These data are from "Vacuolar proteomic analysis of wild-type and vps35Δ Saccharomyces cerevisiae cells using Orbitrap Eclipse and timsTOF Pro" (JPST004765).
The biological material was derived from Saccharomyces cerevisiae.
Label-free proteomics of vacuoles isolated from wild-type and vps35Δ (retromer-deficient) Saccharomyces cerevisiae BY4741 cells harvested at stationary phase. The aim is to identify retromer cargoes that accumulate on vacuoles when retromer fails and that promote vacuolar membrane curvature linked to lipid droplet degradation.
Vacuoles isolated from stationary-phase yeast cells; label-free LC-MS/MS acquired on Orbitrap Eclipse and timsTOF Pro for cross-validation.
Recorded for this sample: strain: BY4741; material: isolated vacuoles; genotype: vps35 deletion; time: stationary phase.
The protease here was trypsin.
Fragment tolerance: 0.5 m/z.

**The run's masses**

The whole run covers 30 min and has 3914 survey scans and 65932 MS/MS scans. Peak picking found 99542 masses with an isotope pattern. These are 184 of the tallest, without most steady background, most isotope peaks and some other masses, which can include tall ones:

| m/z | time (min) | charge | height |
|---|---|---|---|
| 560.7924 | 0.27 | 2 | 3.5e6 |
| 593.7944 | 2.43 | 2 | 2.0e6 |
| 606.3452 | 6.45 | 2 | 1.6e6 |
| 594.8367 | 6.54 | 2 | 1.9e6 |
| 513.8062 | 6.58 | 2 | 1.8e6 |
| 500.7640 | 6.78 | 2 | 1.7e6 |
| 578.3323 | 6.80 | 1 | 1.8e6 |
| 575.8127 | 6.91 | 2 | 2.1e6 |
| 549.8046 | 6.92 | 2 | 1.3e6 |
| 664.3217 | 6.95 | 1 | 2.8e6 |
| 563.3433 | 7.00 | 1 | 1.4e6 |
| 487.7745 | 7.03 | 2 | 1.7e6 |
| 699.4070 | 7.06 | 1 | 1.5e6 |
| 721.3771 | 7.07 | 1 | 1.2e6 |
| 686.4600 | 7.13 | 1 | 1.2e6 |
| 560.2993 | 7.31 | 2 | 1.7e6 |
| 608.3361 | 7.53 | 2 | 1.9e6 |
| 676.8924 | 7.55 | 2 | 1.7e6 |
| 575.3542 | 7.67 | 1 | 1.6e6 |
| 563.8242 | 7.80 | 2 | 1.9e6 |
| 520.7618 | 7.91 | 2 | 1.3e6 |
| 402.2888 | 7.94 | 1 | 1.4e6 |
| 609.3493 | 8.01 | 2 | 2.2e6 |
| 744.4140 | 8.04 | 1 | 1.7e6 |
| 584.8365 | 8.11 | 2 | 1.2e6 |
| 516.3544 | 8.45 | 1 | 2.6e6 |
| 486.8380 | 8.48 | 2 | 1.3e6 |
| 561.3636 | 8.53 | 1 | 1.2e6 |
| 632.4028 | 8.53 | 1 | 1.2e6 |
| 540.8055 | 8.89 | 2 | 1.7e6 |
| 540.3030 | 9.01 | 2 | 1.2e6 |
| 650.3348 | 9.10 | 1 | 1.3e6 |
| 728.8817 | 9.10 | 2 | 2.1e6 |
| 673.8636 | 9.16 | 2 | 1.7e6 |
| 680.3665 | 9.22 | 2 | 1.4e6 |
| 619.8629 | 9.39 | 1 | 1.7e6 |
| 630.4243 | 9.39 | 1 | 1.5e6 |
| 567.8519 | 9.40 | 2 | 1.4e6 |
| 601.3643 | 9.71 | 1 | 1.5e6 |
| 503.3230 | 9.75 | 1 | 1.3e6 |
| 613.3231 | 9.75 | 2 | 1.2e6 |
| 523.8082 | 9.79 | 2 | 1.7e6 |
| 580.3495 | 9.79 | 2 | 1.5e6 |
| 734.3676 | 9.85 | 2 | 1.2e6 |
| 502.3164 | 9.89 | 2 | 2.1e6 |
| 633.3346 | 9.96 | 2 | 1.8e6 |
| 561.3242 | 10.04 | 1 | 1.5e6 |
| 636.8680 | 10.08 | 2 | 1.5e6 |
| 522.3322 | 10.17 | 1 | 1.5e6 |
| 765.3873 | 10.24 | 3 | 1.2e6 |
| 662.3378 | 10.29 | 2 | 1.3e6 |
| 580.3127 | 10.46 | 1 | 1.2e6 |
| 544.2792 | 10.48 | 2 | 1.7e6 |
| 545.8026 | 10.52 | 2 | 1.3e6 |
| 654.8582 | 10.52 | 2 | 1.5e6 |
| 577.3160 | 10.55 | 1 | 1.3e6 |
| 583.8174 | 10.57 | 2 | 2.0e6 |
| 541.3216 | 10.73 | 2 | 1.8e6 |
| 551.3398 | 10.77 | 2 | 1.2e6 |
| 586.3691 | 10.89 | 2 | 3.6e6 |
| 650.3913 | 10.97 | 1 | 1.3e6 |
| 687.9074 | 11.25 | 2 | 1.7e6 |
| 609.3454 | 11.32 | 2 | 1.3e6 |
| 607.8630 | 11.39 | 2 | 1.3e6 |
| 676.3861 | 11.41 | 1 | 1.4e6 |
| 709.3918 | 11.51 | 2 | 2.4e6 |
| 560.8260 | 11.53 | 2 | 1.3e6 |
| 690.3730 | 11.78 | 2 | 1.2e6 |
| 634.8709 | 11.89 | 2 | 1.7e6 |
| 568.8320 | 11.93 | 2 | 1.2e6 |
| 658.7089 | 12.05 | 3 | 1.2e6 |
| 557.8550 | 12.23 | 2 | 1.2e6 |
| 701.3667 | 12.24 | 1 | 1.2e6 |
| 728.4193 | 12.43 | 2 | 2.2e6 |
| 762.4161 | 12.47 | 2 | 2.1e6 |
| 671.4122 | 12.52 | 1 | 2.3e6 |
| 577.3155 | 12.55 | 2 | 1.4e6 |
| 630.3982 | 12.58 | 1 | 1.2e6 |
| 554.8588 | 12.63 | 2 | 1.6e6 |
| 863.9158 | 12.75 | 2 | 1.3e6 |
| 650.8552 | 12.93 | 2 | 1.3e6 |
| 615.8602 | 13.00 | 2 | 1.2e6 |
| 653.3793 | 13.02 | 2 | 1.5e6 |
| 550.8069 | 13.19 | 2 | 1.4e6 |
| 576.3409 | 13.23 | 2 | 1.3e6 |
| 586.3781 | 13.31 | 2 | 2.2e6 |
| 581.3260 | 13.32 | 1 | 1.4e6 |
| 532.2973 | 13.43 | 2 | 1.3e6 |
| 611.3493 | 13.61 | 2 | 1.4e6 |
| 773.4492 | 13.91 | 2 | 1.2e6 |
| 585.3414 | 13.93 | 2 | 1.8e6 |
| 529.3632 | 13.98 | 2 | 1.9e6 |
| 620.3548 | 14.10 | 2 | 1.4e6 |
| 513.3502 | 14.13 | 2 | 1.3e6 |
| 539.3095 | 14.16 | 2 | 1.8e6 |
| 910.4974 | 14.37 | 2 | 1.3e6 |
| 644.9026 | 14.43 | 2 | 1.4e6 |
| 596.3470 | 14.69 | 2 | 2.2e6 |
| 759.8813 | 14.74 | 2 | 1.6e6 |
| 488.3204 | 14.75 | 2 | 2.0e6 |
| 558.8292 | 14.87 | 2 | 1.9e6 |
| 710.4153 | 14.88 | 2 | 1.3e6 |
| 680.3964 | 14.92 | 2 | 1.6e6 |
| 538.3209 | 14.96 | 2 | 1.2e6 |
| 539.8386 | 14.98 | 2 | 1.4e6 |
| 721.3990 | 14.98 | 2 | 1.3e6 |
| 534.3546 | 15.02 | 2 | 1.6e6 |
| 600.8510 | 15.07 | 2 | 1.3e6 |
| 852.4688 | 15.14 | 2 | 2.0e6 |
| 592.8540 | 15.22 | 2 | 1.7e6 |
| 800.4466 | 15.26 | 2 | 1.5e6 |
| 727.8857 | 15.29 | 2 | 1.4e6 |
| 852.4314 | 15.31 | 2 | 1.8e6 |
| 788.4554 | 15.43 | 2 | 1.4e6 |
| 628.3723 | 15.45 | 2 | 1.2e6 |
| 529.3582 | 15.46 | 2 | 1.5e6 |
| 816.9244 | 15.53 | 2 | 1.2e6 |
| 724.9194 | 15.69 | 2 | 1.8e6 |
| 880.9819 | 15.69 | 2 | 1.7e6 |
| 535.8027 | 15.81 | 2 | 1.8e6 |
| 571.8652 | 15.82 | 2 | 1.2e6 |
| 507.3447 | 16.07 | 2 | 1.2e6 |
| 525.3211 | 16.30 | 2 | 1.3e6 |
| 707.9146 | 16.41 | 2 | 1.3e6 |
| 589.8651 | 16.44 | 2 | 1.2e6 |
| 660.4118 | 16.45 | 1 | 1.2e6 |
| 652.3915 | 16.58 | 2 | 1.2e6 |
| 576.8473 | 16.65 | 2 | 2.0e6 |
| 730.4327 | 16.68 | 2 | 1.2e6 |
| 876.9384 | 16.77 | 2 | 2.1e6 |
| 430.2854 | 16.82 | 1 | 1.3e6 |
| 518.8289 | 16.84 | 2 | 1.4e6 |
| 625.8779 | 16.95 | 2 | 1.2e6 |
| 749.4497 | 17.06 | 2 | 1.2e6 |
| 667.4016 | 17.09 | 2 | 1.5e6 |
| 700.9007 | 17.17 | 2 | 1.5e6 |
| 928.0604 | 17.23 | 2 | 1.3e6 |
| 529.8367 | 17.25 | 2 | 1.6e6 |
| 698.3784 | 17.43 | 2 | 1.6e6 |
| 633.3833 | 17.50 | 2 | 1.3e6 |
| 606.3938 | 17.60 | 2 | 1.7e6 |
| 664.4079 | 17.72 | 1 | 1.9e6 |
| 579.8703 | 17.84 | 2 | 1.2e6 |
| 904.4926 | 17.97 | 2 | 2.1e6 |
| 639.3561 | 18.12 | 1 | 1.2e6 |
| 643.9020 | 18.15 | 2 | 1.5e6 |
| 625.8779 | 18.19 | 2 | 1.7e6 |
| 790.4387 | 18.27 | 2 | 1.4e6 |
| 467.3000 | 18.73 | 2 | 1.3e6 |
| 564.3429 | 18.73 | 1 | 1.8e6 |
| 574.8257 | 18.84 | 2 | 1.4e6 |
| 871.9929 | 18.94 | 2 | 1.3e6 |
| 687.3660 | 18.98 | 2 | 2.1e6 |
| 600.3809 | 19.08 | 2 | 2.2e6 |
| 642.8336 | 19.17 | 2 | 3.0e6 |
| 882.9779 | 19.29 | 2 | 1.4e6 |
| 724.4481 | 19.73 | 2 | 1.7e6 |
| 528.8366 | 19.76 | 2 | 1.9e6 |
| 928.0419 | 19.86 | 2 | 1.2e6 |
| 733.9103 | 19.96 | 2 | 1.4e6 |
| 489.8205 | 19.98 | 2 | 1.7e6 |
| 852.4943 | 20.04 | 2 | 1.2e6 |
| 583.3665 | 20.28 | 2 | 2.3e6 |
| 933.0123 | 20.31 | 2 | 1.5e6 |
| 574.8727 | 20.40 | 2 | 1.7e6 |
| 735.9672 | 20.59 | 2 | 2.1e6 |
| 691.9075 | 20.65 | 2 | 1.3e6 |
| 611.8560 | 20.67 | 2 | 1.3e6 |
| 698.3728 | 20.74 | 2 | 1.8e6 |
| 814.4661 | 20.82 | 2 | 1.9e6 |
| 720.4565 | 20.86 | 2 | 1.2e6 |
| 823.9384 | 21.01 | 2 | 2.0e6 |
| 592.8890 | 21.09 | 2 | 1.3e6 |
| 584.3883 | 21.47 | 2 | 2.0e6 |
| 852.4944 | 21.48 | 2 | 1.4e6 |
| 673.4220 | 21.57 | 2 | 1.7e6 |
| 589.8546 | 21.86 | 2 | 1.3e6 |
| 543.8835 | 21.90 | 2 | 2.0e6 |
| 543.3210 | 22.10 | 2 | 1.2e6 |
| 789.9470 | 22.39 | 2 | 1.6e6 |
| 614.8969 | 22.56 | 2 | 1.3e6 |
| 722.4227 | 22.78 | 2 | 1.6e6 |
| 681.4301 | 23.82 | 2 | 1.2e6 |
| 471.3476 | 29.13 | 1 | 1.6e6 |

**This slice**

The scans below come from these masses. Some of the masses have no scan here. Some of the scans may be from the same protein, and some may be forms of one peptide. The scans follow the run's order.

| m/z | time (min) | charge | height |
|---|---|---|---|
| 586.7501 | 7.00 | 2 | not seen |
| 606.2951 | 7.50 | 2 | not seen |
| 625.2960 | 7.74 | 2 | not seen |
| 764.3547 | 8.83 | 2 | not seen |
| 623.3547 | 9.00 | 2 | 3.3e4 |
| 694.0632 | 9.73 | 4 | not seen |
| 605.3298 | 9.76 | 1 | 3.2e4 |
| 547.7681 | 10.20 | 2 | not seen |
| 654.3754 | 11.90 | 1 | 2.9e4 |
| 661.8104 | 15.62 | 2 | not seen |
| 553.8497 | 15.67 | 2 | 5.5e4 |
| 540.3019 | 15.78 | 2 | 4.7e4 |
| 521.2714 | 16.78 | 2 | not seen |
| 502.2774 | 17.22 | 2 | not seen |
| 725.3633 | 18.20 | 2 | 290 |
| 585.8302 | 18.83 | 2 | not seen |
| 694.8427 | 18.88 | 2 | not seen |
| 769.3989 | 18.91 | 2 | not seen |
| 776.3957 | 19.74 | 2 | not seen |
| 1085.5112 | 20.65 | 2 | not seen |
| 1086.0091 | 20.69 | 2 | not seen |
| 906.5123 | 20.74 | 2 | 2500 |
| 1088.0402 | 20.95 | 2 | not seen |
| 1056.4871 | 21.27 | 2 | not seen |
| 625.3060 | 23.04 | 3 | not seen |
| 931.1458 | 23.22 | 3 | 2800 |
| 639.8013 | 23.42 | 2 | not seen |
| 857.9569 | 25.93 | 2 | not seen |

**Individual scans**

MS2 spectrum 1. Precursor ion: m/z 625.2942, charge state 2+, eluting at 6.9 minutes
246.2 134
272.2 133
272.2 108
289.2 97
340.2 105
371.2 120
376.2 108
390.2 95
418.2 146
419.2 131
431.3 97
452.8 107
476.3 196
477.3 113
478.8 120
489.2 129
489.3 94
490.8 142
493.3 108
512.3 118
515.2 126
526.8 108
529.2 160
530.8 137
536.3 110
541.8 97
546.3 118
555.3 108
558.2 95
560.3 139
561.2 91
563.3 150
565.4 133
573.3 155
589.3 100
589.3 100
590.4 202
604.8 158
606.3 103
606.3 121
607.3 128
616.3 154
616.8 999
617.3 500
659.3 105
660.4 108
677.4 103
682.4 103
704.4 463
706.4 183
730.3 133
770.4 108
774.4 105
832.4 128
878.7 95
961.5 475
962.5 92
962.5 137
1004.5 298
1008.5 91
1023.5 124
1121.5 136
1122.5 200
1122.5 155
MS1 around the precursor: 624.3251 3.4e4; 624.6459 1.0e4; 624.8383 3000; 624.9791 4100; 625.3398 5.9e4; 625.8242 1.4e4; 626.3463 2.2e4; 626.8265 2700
Plausible peptides:
1. KC[+57.0215]EQDITEAR, secure
Ion assignments: {"246.2": "y2", "272.2": "b2-NH3", "289.2": "b2", "390.2": "a3", "418.2": "b3", "476.3": "y4", "529.2": "b4-NH3", "546.3": "b4", "589.3": "y5", "616.3": "prec-H2O++", "704.4": "y6", "774.4": "b6", "832.4": "y7", "961.5": "y8", "962.5": "y8 iso1", "1004.5": "b8", "1121.5": "y9"}

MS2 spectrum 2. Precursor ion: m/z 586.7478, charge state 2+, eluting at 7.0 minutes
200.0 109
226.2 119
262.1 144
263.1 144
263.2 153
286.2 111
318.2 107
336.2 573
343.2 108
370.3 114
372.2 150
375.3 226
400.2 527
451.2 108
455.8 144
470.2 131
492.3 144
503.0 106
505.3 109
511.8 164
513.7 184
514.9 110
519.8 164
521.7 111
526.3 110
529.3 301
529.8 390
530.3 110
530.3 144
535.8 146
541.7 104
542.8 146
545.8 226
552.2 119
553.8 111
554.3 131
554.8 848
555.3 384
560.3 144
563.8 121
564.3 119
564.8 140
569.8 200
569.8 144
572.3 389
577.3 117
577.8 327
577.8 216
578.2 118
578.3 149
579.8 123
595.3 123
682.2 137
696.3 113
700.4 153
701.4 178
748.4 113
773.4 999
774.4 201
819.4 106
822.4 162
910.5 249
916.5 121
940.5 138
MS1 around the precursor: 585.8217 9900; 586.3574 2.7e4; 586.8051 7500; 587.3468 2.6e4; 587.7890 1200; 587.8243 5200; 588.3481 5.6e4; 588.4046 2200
Plausible peptides:
1. DM[+15.9949]HPGEDIDK, secure
Ion assignments: {"262.1": "y2", "263.2": "b2", "372.2": "a3", "375.3": "y3", "400.2": "b3", "455.8": "y8++", "529.3": "y9++", "554.3": "b5", "577.8": "prec-H2O++", "773.4": "y7", "774.4": "y7 iso1", "910.5": "y8"}

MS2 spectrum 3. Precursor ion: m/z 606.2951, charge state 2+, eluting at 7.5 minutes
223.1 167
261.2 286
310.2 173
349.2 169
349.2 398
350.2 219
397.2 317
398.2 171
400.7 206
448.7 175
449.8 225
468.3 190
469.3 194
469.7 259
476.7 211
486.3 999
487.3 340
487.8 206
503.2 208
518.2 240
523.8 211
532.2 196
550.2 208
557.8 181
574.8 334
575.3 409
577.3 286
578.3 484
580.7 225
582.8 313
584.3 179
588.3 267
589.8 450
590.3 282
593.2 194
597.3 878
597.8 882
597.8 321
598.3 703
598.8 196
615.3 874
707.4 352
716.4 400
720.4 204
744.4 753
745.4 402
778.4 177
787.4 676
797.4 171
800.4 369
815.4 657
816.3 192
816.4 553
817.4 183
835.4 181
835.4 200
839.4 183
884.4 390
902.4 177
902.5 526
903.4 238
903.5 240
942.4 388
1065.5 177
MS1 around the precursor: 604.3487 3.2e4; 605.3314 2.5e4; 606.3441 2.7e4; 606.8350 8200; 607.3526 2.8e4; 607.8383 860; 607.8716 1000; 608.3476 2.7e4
Plausible peptides:
1. RITDEEASYK, secure
Ion assignments: {"310.2": "y2", "397.2": "y3", "468.3": "y4 or b4-H2O", "469.3": "b4-NH3", "486.3": "b4", "487.3": "b4 iso1", "615.3": "b5", "744.4": "b6", "745.4": "b6 iso1", "797.4": "b7-H2O", "815.4": "b7", "816.3": "b7 iso1", "884.4": "b8-H2O", "902.5": "b8", "903.4": "b8 iso1", "942.4": "y8", "1065.5": "b9"}

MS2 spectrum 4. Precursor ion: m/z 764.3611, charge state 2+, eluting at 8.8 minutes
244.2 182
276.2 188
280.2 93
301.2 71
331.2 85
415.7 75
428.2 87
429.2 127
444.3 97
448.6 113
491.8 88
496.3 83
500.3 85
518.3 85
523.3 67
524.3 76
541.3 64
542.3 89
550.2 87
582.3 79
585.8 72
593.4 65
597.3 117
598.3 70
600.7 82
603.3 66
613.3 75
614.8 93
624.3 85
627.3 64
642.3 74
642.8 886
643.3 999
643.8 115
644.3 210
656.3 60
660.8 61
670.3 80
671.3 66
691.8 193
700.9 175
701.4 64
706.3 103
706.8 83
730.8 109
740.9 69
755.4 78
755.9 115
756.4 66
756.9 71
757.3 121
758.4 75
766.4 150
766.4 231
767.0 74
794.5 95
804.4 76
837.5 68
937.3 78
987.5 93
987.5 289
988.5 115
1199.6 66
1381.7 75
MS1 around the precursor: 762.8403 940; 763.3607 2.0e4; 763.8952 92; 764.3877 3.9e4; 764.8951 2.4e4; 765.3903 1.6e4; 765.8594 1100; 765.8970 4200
Plausible peptides:
1. KDPSISDSTSYAEK, secure
Ion assignments: {"244.2": "b2", "276.2": "y2", "415.7": "b8++", "428.2": "b4", "523.3": "b5-H2O", "524.3": "b5-NH3", "541.3": "b5", "597.3": "y5", "642.8": "y12++", "755.4": "prec-H2O++", "987.5": "y9", "988.5": "y9 iso1"}

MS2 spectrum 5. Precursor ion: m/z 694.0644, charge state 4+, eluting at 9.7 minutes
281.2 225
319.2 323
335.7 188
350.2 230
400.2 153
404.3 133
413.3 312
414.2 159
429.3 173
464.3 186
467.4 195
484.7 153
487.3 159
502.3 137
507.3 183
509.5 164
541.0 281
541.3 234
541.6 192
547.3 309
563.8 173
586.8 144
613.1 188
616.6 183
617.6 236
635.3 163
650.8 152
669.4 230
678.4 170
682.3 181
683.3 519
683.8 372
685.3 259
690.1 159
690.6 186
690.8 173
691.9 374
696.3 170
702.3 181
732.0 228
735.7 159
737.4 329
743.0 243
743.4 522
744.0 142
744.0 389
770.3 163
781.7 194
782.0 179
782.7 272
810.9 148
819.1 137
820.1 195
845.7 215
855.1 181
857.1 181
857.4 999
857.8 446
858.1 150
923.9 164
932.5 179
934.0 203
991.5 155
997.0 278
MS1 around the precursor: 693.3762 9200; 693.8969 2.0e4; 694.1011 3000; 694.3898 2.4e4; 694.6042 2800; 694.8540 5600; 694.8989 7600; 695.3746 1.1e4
Plausible peptides:
1. GFNLDPHEQDTHQQAQEEQQHTR, secure
Ion assignments: {"319.2": "b3", "404.3": "a4", "413.3": "y3", "541.3": "y4", "547.3": "b5", "563.8": "y9++", "669.4": "y5", "691.9": "y11++", "696.3": "b12++", "743.4": "y18+++", "810.9": "y13++", "857.4": "y21+++", "932.5": "y15++", "997.0": "y16++"}

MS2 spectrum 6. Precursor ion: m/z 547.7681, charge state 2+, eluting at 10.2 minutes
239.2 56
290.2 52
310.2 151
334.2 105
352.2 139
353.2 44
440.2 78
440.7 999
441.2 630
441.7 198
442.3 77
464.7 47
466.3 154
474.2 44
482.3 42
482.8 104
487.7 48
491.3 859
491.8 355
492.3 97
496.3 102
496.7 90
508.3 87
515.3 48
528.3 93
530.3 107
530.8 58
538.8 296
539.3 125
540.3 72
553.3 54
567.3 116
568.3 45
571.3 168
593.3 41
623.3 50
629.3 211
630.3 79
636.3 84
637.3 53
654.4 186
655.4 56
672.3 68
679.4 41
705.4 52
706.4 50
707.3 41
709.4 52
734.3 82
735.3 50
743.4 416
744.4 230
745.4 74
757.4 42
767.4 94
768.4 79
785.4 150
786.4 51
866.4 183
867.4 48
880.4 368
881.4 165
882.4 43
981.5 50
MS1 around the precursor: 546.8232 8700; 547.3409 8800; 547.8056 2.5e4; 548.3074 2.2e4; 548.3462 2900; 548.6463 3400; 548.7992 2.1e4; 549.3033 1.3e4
Plausible peptides:
1. LTHNTSMYK, secure
Ion assignments: {"310.2": "y2", "334.2": "b3-H2O", "352.2": "b3", "353.2": "b3 iso1", "440.7": "y7++", "441.2": "y3", "466.3": "b4", "491.3": "y8++", "528.3": "y4", "538.8": "prec-H2O++", "567.3": "b5", "568.3": "b5 iso1", "629.3": "y5", "630.3": "y5 iso1", "636.3": "b6-H2O", "654.4": "b6", "655.4": "b6 iso1", "743.4": "y6", "744.4": "y6 iso1", "757.4": "a7", "767.4": "b7-H2O", "785.4": "b7", "786.4": "b7 iso1", "880.4": "y7", "881.4": "y7 iso1", "981.5": "y8"}

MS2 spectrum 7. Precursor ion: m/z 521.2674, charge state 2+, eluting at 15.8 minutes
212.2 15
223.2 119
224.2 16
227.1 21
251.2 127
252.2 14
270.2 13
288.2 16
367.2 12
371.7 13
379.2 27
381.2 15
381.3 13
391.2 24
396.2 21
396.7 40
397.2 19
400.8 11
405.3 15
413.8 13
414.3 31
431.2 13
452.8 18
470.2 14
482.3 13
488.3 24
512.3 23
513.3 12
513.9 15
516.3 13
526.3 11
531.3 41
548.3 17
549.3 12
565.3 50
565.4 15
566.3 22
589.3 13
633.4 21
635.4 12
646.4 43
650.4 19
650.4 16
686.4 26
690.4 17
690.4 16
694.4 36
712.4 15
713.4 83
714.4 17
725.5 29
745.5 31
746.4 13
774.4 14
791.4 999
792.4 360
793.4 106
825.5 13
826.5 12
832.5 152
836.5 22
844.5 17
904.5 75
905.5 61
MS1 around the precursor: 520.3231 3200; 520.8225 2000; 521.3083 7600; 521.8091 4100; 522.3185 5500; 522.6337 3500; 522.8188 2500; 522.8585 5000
Plausible peptides:
1. HLPEWGFR, secure
Ion assignments: {"223.2": "a2", "251.2": "b2", "379.2": "y3", "396.2": "y6++", "512.3": "prec-H2O++", "565.3": "y4", "694.4": "y5", "791.4": "y6", "792.4": "y6 iso1", "904.5": "y7"}

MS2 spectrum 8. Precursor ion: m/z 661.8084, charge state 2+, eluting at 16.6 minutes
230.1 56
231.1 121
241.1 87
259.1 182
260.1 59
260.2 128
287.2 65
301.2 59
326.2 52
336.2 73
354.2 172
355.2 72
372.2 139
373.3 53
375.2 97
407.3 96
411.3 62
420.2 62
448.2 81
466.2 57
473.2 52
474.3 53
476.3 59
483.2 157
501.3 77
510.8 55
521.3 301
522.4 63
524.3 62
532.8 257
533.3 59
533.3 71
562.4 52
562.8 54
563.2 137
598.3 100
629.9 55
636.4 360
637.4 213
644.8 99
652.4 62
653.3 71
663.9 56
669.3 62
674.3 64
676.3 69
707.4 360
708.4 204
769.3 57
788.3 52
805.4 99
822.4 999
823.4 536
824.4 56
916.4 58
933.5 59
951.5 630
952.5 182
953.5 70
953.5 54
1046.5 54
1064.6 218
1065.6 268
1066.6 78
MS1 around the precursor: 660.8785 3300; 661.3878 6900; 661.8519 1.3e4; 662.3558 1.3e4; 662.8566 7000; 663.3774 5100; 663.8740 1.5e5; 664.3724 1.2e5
Plausible peptides:
1. EELEDADNFLK, secure
Ion assignments: {"231.1": "a2", "241.1": "b2-H2O", "259.1": "b2", "260.2": "y2", "354.2": "b3-H2O", "372.2": "b3", "407.3": "y3", "473.2": "a4", "476.3": "y8++", "483.2": "b4-H2O", "501.3": "b4", "521.3": "y4", "522.4": "y4 iso1", "532.8": "y9++", "598.3": "b5-H2O", "636.4": "y5", "669.3": "b6-H2O", "707.4": "y6", "708.4": "y6 iso1", "805.4": "y7-NH3", "822.4": "y7", "823.4": "y7 iso1", "916.4": "b8", "933.5": "y8-H2O", "951.5": "y8", "952.5": "y8 iso1", "1064.6": "y9"}

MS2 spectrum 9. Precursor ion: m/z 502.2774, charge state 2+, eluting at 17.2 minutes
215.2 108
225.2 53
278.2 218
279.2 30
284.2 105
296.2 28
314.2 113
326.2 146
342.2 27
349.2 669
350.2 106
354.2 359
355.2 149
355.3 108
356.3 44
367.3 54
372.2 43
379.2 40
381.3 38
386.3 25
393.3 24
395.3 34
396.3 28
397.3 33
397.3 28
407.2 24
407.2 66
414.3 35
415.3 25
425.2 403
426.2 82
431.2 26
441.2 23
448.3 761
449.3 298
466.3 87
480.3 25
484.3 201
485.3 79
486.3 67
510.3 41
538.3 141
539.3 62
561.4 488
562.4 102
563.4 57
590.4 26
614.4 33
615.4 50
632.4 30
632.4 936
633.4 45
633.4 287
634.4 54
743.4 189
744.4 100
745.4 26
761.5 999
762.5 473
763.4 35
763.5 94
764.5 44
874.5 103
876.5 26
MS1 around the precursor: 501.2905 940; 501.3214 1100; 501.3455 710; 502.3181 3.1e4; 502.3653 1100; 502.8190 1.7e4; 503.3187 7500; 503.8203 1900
Plausible peptides:
1. ELEALVAMK, secure
Ion assignments: {"215.2": "a2", "225.2": "b2-H2O", "278.2": "y2", "349.2": "y3", "350.2": "y3 iso1", "354.2": "b3-H2O", "372.2": "b3", "381.3": "y7++", "425.2": "b4-H2O", "426.2": "b4-H2O iso1", "431.2": "y4-NH3", "448.3": "y4", "449.3": "y4 iso1", "538.3": "b5-H2O", "539.3": "b5-H2O iso1", "561.4": "y5", "562.4": "y5 iso1", "614.4": "y6-H2O", "615.4": "y6-NH3", "632.4": "y6", "633.4": "y6 iso1", "743.4": "y7-H2O", "761.5": "y7", "762.5": "y7 iso1", "874.5": "y8"}

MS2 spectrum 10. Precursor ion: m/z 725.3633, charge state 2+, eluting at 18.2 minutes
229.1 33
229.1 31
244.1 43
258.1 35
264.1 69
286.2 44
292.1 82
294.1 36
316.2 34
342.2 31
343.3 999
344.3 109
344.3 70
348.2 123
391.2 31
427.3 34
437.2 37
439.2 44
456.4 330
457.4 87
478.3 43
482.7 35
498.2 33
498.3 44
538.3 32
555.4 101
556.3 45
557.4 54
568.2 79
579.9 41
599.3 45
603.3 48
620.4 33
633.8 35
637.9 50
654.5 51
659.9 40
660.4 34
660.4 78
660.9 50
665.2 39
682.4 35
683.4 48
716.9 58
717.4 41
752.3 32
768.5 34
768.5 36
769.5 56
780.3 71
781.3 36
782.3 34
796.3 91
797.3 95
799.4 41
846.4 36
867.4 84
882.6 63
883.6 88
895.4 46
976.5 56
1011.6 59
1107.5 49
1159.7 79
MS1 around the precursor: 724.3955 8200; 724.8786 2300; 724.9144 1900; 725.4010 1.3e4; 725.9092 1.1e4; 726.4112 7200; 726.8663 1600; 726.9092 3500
Plausible peptides:
1. MC[+57.0215]FENNVVIPVK, secure
Ion assignments: {"264.1": "a2", "292.1": "b2", "343.3": "y3", "439.2": "b3", "456.4": "y4", "457.4": "y4 iso1", "555.4": "y5", "556.3": "y5 iso1", "568.2": "b4", "579.9": "y10++", "654.5": "y6", "659.9": "y11++", "665.2": "b5-NH3", "682.4": "b5", "768.5": "y7", "796.3": "b6", "867.4": "a7", "882.6": "y8", "895.4": "b7", "976.5": "b8-H2O", "1011.6": "y9", "1107.5": "b9"}

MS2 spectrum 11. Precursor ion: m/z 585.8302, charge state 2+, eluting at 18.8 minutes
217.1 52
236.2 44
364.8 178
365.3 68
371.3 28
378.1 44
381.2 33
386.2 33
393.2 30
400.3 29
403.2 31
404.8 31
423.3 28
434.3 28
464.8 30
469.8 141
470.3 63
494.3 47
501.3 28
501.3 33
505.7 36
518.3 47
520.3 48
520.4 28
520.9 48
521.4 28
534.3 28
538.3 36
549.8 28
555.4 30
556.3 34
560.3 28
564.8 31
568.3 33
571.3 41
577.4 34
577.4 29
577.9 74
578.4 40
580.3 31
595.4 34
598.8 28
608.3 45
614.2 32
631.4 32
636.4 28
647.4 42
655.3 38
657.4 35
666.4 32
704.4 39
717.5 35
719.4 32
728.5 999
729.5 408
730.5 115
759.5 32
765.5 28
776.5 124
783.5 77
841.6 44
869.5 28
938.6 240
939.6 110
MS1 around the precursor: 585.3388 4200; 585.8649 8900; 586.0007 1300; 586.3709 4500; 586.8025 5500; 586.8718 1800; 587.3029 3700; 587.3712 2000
Plausible peptides:
1. MTPIPLETIR, secure
Ion assignments: {"364.8": "y6++", "371.3": "y3-H2O", "469.8": "y8++", "501.3": "y4-NH3", "518.3": "y4", "631.4": "y5", "728.5": "y6", "729.5": "y6 iso1", "841.6": "y7", "938.6": "y8", "939.6": "y8 iso1"}

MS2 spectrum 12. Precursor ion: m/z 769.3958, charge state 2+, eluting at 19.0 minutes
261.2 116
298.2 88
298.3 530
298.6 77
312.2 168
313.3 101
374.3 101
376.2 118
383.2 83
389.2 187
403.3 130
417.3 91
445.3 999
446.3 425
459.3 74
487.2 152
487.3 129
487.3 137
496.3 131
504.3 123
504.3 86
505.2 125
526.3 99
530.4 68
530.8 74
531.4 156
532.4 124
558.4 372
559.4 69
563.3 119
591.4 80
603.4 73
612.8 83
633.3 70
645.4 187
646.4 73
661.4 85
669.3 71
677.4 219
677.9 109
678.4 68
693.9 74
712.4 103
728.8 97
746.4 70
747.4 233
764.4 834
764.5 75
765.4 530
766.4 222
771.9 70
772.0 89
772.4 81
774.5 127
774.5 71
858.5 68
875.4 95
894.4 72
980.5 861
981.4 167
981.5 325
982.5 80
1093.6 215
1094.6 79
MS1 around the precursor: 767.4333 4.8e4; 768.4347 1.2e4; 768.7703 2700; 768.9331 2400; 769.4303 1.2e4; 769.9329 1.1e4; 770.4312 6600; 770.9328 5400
Plausible peptides:
1. AIIFISEPYQDNK, secure
Ion assignments: {"261.2": "y2", "298.3": "b3", "376.2": "y3", "417.3": "a4", "445.3": "b4", "487.2": "y4-NH3", "504.3": "y4", "530.4": "a5", "558.4": "b5", "559.4": "b5 iso1", "645.4": "b6", "646.4": "b6 iso1", "677.4": "y11++", "746.4": "y6-H2O", "747.4": "y6-NH3", "764.4": "y6", "774.5": "b7", "875.4": "y7-H2O", "980.5": "y8", "981.4": "y8 iso1", "1093.6": "y9", "1094.6": "y9 iso1"}

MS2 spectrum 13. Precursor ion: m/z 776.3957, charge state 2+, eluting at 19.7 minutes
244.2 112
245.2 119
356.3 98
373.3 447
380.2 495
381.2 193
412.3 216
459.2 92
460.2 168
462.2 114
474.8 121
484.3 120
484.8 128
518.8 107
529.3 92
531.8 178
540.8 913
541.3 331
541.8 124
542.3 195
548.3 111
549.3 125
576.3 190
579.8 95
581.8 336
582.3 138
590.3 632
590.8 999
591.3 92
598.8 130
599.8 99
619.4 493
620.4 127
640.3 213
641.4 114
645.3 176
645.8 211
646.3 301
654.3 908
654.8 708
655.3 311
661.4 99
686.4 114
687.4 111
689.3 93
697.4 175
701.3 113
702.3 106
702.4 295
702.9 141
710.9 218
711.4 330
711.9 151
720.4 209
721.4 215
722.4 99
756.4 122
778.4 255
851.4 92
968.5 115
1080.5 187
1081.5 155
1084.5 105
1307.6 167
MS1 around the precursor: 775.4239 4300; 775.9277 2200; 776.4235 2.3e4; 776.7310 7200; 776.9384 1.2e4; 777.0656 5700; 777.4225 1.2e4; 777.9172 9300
Plausible peptides:
1. EHLPAATMDNVQIL, secure
Ion assignments: {"245.2": "y2", "356.3": "y3-NH3", "373.3": "y3", "380.2": "b3", "459.2": "b4-H2O", "540.8": "b10++", "548.3": "b5", "590.3": "b11++", "619.4": "b6", "620.4": "b6 iso1", "654.3": "b12++", "701.3": "y6", "702.4": "b7-H2O", "710.9": "b13++", "720.4": "b7", "851.4": "b8", "1080.5": "b10", "1081.5": "b10 iso1", "1307.6": "b12"}

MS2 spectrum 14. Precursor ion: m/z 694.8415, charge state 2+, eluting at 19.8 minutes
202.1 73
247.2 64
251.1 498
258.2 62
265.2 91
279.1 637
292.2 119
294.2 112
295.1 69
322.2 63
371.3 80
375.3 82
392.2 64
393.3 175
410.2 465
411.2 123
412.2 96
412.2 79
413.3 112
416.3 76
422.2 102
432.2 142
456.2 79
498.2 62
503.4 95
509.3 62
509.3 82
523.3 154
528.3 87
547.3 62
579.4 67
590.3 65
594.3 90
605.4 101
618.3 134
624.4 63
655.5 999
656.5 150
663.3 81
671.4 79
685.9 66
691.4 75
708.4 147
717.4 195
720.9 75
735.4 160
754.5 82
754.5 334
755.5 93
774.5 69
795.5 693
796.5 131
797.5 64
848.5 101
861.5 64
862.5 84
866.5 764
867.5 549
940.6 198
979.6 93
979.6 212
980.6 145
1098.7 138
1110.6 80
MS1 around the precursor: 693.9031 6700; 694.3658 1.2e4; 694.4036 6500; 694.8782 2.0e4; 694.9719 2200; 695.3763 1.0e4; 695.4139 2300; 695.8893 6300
Plausible peptides:
1. DYMLASESVVFK, secure
Ion assignments: {"251.1": "a2", "279.1": "b2", "294.2": "y2", "375.3": "y3-H2O", "392.2": "b3-H2O", "393.3": "y3", "410.2": "b3", "411.2": "b3 iso1", "523.3": "b4", "579.4": "y5", "594.3": "b5", "663.3": "b6-H2O", "685.9": "prec-H2O++", "691.4": "y6-NH3", "708.4": "y6", "795.5": "y7", "796.5": "y7 iso1", "848.5": "y8-H2O", "866.5": "y8", "867.5": "y8 iso1", "979.6": "y9", "980.6": "y9 iso1", "1110.6": "y10"}

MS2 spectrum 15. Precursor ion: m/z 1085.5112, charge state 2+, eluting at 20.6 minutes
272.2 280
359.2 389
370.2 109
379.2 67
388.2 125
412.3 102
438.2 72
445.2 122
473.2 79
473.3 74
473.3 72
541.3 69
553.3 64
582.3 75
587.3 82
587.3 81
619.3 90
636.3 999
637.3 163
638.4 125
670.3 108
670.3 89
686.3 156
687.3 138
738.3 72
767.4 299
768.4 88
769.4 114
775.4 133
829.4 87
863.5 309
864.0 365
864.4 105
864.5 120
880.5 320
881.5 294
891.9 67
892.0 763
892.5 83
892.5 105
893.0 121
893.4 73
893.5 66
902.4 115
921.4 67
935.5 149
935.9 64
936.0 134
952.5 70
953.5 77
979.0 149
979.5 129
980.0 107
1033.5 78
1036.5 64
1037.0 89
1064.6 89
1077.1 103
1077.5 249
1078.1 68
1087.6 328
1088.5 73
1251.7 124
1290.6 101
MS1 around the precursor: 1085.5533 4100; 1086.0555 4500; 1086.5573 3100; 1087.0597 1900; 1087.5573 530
Plausible peptides:
1. VNSSGPGSSFGELALMYNSPR, secure
Ion assignments: {"272.2": "y2", "359.2": "y3", "370.2": "b4-H2O", "388.2": "b4", "445.2": "b5", "473.2": "y4", "582.3": "b7-NH3", "619.3": "y5-NH3", "636.3": "y5", "637.3": "y5 iso1", "686.3": "b8", "767.4": "y6", "768.4": "y6 iso1", "863.5": "y16++ or y7-NH3", "880.5": "y7", "892.0": "y17++", "902.4": "b10-H2O", "935.5": "y18++", "979.0": "y19++", "1064.6": "y9", "1290.6": "b14"}

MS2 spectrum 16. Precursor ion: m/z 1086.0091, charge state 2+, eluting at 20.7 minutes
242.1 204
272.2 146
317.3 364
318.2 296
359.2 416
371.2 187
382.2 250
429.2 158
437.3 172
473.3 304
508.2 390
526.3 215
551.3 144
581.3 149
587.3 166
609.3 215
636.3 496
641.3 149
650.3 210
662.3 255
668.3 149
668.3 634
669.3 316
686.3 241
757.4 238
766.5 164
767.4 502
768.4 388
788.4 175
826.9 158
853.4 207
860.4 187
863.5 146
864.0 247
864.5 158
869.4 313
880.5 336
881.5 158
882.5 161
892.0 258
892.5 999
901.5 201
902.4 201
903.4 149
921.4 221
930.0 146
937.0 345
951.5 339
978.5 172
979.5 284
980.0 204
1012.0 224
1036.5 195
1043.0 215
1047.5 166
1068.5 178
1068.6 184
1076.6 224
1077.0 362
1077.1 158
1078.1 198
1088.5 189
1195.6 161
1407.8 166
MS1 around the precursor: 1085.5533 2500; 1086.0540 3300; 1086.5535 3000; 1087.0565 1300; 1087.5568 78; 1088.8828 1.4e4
Relative to scan 15, this peptide measures about 1.00 Da heavier. Recurring here: that scan's y2, y3, y4, y5, y6, y7 and y17++.
Plausible peptides:
1. VN[+0.9840]SSGPGSSFGELALMYNSPR, favoured
Ion assignments: {"272.2": "y2", "359.2": "y3", "371.2": "b4-H2O", "429.2": "b5-NH3", "473.3": "y4", "526.3": "b6-NH3", "636.3": "y5", "757.4": "b9-NH3", "767.4": "y6", "863.5": "y7-NH3 or y16++", "880.5": "y7", "881.5": "y7 iso1", "892.0": "y17++", "921.4": "b10", "951.5": "y8", "978.5": "b11", "1036.5": "y20++", "1077.0": "prec-H2O++"}

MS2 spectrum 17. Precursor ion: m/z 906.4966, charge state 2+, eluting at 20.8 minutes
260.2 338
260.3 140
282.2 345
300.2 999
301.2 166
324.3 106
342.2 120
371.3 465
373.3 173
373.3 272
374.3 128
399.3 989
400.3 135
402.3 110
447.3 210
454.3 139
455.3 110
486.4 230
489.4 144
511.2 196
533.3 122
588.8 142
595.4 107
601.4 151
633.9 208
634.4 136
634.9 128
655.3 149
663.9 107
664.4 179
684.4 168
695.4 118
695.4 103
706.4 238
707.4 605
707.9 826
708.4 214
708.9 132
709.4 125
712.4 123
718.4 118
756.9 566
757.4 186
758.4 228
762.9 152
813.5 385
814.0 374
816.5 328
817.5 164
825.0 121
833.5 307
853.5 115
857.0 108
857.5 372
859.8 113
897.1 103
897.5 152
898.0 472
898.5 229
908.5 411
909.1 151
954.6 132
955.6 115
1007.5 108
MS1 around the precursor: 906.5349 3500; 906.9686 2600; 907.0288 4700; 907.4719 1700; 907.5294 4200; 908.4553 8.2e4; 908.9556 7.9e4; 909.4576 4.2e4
Plausible peptides:
1. VSLVFGNVHEEDILLK, secure
Ion assignments: {"260.2": "y2", "282.2": "b3-H2O", "300.2": "b3", "371.3": "a4", "373.3": "y3", "399.3": "b4", "400.3": "b4 iso1", "486.4": "y4", "601.4": "y5", "633.9": "y11++", "707.4": "y12++", "756.9": "y13++", "813.5": "y14++", "816.5": "b8", "817.5": "b8 iso1", "833.5": "b15++", "857.0": "y15++", "897.5": "prec-H2O++"}

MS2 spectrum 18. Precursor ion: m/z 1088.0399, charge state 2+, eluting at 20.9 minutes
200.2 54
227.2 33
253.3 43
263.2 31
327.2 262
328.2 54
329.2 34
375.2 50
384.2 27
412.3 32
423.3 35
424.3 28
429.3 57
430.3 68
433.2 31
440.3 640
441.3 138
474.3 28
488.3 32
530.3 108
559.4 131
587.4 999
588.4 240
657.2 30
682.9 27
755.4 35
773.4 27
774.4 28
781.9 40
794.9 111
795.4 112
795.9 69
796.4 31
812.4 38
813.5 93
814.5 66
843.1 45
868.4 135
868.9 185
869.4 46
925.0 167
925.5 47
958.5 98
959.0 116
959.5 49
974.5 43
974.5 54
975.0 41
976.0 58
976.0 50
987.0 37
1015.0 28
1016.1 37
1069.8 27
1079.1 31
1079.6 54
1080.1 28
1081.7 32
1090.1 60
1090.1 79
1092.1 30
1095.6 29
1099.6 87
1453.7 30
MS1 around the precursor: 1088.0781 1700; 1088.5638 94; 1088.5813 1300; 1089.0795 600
Plausible peptides:
1. NIVLFPEPEESFSRPQSAQ, secure
Ion assignments: {"327.2": "b3", "412.3": "a4", "423.3": "b4-NH3", "433.2": "y4", "440.3": "b4", "441.3": "b4 iso1", "530.3": "y5", "559.4": "a5", "587.4": "b5", "588.4": "b5 iso1", "755.4": "y7-H2O", "773.4": "y7", "794.9": "y14++", "813.5": "b7", "868.4": "y15++", "925.0": "y16++", "974.5": "y17++", "1079.1": "prec-H2O++"}

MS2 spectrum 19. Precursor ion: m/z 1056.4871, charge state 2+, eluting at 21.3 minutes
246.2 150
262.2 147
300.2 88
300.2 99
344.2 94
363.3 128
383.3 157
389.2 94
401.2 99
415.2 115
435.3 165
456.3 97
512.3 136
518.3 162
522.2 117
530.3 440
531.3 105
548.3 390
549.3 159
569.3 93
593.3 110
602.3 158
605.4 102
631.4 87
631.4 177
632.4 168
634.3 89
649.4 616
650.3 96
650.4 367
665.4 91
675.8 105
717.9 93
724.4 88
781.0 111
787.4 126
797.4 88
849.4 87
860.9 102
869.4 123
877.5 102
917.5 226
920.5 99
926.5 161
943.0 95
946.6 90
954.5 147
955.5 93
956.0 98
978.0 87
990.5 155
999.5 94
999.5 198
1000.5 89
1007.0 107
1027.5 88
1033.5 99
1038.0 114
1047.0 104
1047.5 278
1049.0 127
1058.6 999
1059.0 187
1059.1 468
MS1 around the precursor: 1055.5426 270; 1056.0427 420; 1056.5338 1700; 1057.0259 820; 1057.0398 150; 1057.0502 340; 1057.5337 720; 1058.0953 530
Plausible peptides:
1. FITSVTPSIQHDYTMEGW, secure
Ion assignments: {"262.2": "y2", "344.2": "b3-H2O", "522.2": "y4", "530.3": "b5-H2O", "531.3": "b5-H2O iso1", "548.3": "b5", "549.3": "b5 iso1", "631.4": "b6-H2O", "649.4": "b6", "650.3": "b6 iso1", "946.6": "b9", "1047.5": "prec-H2O++"}

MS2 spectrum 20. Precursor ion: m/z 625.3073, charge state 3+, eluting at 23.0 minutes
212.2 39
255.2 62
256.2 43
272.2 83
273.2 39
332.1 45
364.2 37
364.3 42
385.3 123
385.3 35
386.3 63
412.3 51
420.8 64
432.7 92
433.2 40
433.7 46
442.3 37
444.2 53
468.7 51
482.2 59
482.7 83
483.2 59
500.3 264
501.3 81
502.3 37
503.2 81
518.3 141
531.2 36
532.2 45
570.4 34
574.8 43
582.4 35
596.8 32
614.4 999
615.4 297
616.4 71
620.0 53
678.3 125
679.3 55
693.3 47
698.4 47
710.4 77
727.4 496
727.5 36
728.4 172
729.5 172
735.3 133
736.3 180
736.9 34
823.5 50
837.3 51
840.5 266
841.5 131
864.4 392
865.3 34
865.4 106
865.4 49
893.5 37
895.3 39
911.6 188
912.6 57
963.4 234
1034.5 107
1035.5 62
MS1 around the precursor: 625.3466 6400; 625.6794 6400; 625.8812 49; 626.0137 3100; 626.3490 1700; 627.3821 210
Plausible peptides:
1. DHDYFGEVALLNDLPR, secure
Ion assignments: {"255.2": "y2-NH3", "272.2": "y2", "364.3": "y6++", "385.3": "y3", "420.8": "y7++", "432.7": "b7++", "500.3": "y4", "501.3": "y4 iso1", "503.2": "a4", "531.2": "b4", "570.4": "y10++", "614.4": "y5", "615.4": "y5 iso1", "678.3": "b5", "679.3": "b5 iso1", "710.4": "y6-NH3", "727.4": "y6", "735.3": "b6", "736.3": "b13-H2O++", "823.5": "y7-NH3", "840.5": "y7", "841.5": "y7 iso1", "864.4": "b7", "865.3": "b7 iso1", "893.5": "y8-H2O", "911.6": "y8", "912.6": "y8 iso1", "963.4": "b8", "1034.5": "b9", "1035.5": "b9 iso1"}

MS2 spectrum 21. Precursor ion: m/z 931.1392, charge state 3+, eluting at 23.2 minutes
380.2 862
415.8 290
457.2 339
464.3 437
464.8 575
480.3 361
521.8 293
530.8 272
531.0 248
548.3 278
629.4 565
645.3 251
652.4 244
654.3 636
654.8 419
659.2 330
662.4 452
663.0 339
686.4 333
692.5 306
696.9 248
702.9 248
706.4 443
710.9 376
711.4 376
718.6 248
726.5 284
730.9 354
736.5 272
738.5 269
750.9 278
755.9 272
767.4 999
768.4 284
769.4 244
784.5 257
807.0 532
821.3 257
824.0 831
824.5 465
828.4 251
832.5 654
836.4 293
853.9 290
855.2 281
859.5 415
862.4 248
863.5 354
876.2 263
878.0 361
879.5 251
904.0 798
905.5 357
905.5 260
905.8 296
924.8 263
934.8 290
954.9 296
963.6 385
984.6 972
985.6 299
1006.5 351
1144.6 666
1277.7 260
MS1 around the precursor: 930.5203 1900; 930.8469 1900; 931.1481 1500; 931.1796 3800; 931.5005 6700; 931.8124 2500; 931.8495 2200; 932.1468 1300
Plausible peptides:
1. EHLPAATMDNVQILIC[+57.0215]GPPAMVASVR at M+1, probable
Ion assignments: {"380.2": "b3", "415.8": "y8++", "548.3": "b5", "645.3": "y6-NH3 or b12-H2O++", "654.3": "b12++", "662.4": "y6", "710.9": "b13++", "767.4": "b14++", "824.0": "b15++", "904.0": "b16++", "924.8": "prec-H2O+++", "984.6": "y10", "985.6": "y10 iso1", "1144.6": "y11"}

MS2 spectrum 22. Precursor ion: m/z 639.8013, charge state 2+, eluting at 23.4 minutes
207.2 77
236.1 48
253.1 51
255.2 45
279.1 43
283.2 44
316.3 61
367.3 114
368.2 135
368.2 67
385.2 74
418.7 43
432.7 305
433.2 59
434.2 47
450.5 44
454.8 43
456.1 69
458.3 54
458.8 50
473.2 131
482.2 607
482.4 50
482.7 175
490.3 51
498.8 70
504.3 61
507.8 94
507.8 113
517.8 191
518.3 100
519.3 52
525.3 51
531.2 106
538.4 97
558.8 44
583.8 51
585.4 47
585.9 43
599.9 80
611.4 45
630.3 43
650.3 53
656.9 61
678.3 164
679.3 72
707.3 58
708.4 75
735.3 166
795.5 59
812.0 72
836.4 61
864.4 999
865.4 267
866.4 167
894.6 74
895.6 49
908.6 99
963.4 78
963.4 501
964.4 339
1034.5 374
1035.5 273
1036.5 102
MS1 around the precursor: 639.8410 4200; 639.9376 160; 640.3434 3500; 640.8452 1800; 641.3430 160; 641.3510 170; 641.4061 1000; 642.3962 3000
Compared with scan 20, the neutral mass is about 595.31 Da lighter. The peaks in common include that scan's b4, b5, b6, b7, b7++, b8 and b9. Moved by the same mass: that scan's y8 to 316.3 (y3 here).
Plausible peptides:
1. DHDYFGEVALL, secure
Ion assignments: {"253.1": "b2", "316.3": "y3", "368.2": "b3", "432.7": "b7++", "482.2": "b8++", "517.8": "b9++", "531.2": "b4", "650.3": "a5", "678.3": "b5", "679.3": "b5 iso1", "707.3": "a6", "735.3": "b6", "836.4": "a7", "864.4": "b7", "865.4": "b7 iso1", "963.4": "b8", "964.4": "b8 iso1", "1034.5": "b9", "1035.5": "b9 iso1"}

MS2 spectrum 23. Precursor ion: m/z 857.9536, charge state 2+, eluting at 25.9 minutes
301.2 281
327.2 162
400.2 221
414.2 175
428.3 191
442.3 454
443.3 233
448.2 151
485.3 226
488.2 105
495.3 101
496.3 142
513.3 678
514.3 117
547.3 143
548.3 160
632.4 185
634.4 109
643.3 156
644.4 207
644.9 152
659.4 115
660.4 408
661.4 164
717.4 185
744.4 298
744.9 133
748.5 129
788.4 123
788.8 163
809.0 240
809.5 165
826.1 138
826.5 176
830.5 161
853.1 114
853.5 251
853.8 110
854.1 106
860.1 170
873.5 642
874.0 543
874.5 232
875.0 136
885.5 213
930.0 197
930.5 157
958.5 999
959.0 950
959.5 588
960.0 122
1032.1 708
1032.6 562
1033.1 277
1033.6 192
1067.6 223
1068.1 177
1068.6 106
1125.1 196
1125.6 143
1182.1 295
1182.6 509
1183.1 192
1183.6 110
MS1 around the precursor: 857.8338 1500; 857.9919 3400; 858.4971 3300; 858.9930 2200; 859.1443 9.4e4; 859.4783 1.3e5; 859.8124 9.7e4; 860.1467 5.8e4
Plausible peptides:
1. NVVDPLAQMISLASEK, uncertain
Ion assignments: {"400.2": "a4", "428.3": "b4", "547.3": "y5", "634.4": "y6", "644.4": "y12++"}

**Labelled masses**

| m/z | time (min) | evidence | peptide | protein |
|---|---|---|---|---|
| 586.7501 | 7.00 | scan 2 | DM[+15.9949]HPGEDIDK | EIS1 |
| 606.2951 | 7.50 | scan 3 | RITDEEASYK | RPS4B |
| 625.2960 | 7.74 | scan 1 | KC[+57.0215]EQDITEAR | EIS1 |
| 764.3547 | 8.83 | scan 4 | KDPSISDSTSYAEK | SFK1 |
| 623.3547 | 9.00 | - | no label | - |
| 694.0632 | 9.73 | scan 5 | GFNLDPHEQDTHQQAQEEQQHTR | BCY1 |
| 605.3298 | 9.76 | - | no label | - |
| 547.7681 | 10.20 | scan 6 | LTHNTSMYK | CBR1 |
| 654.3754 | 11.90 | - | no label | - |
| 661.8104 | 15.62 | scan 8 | EELEDADNFLK | PMT3 |
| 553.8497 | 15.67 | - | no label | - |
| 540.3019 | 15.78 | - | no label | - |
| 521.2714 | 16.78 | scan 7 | HLPEWGFR | PMT3 |
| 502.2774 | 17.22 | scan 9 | ELEALVAMK | CBR1 |
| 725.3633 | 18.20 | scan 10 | MC[+57.0215]FENNVVIPVK | TRE1 |
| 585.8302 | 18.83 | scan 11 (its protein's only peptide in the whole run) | MTPIPLETIR | MRE11 (rests on one peptide) |
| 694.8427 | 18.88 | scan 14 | DYMLASESVVFK | ADE4 |
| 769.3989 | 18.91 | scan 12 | AIIFISEPYQDNK | TRE1 |
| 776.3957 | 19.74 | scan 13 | EHLPAATMDNVQIL | CBR1 |
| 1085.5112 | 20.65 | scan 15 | VNSSGPGSSFGELALMYNSPR | BCY1 |
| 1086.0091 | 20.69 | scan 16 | VN[+0.9840]SSGPGSSFGELALMYNSPR (uncertain) | BCY1, if the peptide is right |
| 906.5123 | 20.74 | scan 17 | VSLVFGNVHEEDILLK | CBR1 |
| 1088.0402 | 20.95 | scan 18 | NIVLFPEPEESFSRPQSAQ | BCY1 |
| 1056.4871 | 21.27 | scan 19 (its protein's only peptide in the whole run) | FITSVTPSIQHDYTMEGW | ATG3 (rests on one peptide) |
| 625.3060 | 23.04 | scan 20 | DHDYFGEVALLNDLPR | BCY1 |
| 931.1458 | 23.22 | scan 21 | EHLPAATMDNVQILIC[+57.0215]GPPAMVASVR at M+1 | CBR1 |
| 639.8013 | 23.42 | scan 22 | DHDYFGEVALL | BCY1 |
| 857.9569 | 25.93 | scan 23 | NVVDPLAQMISLASEK (uncertain) | TRE1, if the peptide is right |

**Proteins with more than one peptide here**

- Scans 1 and 2: 2 peptides of Eisosome protein 1 (EIS1, Q05050). These scans cover residues 297-306 and 525-534 of its 843 residues.
- Scans 5, 15, 18, 20 and 22: 5 peptides of cAMP-dependent protein kinase regulatory subunit (BCY1, P07278). These scans cover residues 58-76, 104-126, 238-258 and 362-377 of its 416 residues. Scan 16 may belong here too.
- Scans 6, 9, 13, 17 and 21: 5 peptides of NADH-cytochrome b5 reductase 1 (CBR1, P38626). These scans cover residues 51-59, 178-193, 195-203 and 235-260 of its 284 residues.
- Scans 7 and 8: 2 peptides of Dolichyl-phosphate-mannose--protein mannosyltransferase 3 (PMT3, P47190). These scans cover residues 27-37 and 492-499 of its 753 residues.
- Scans 10 and 12: 2 peptides of Uncharacterized protein TRE1 (TRE1, Q08919). These scans cover residues 66-77 and 298-310 of its 783 residues. Scan 23 may belong here too.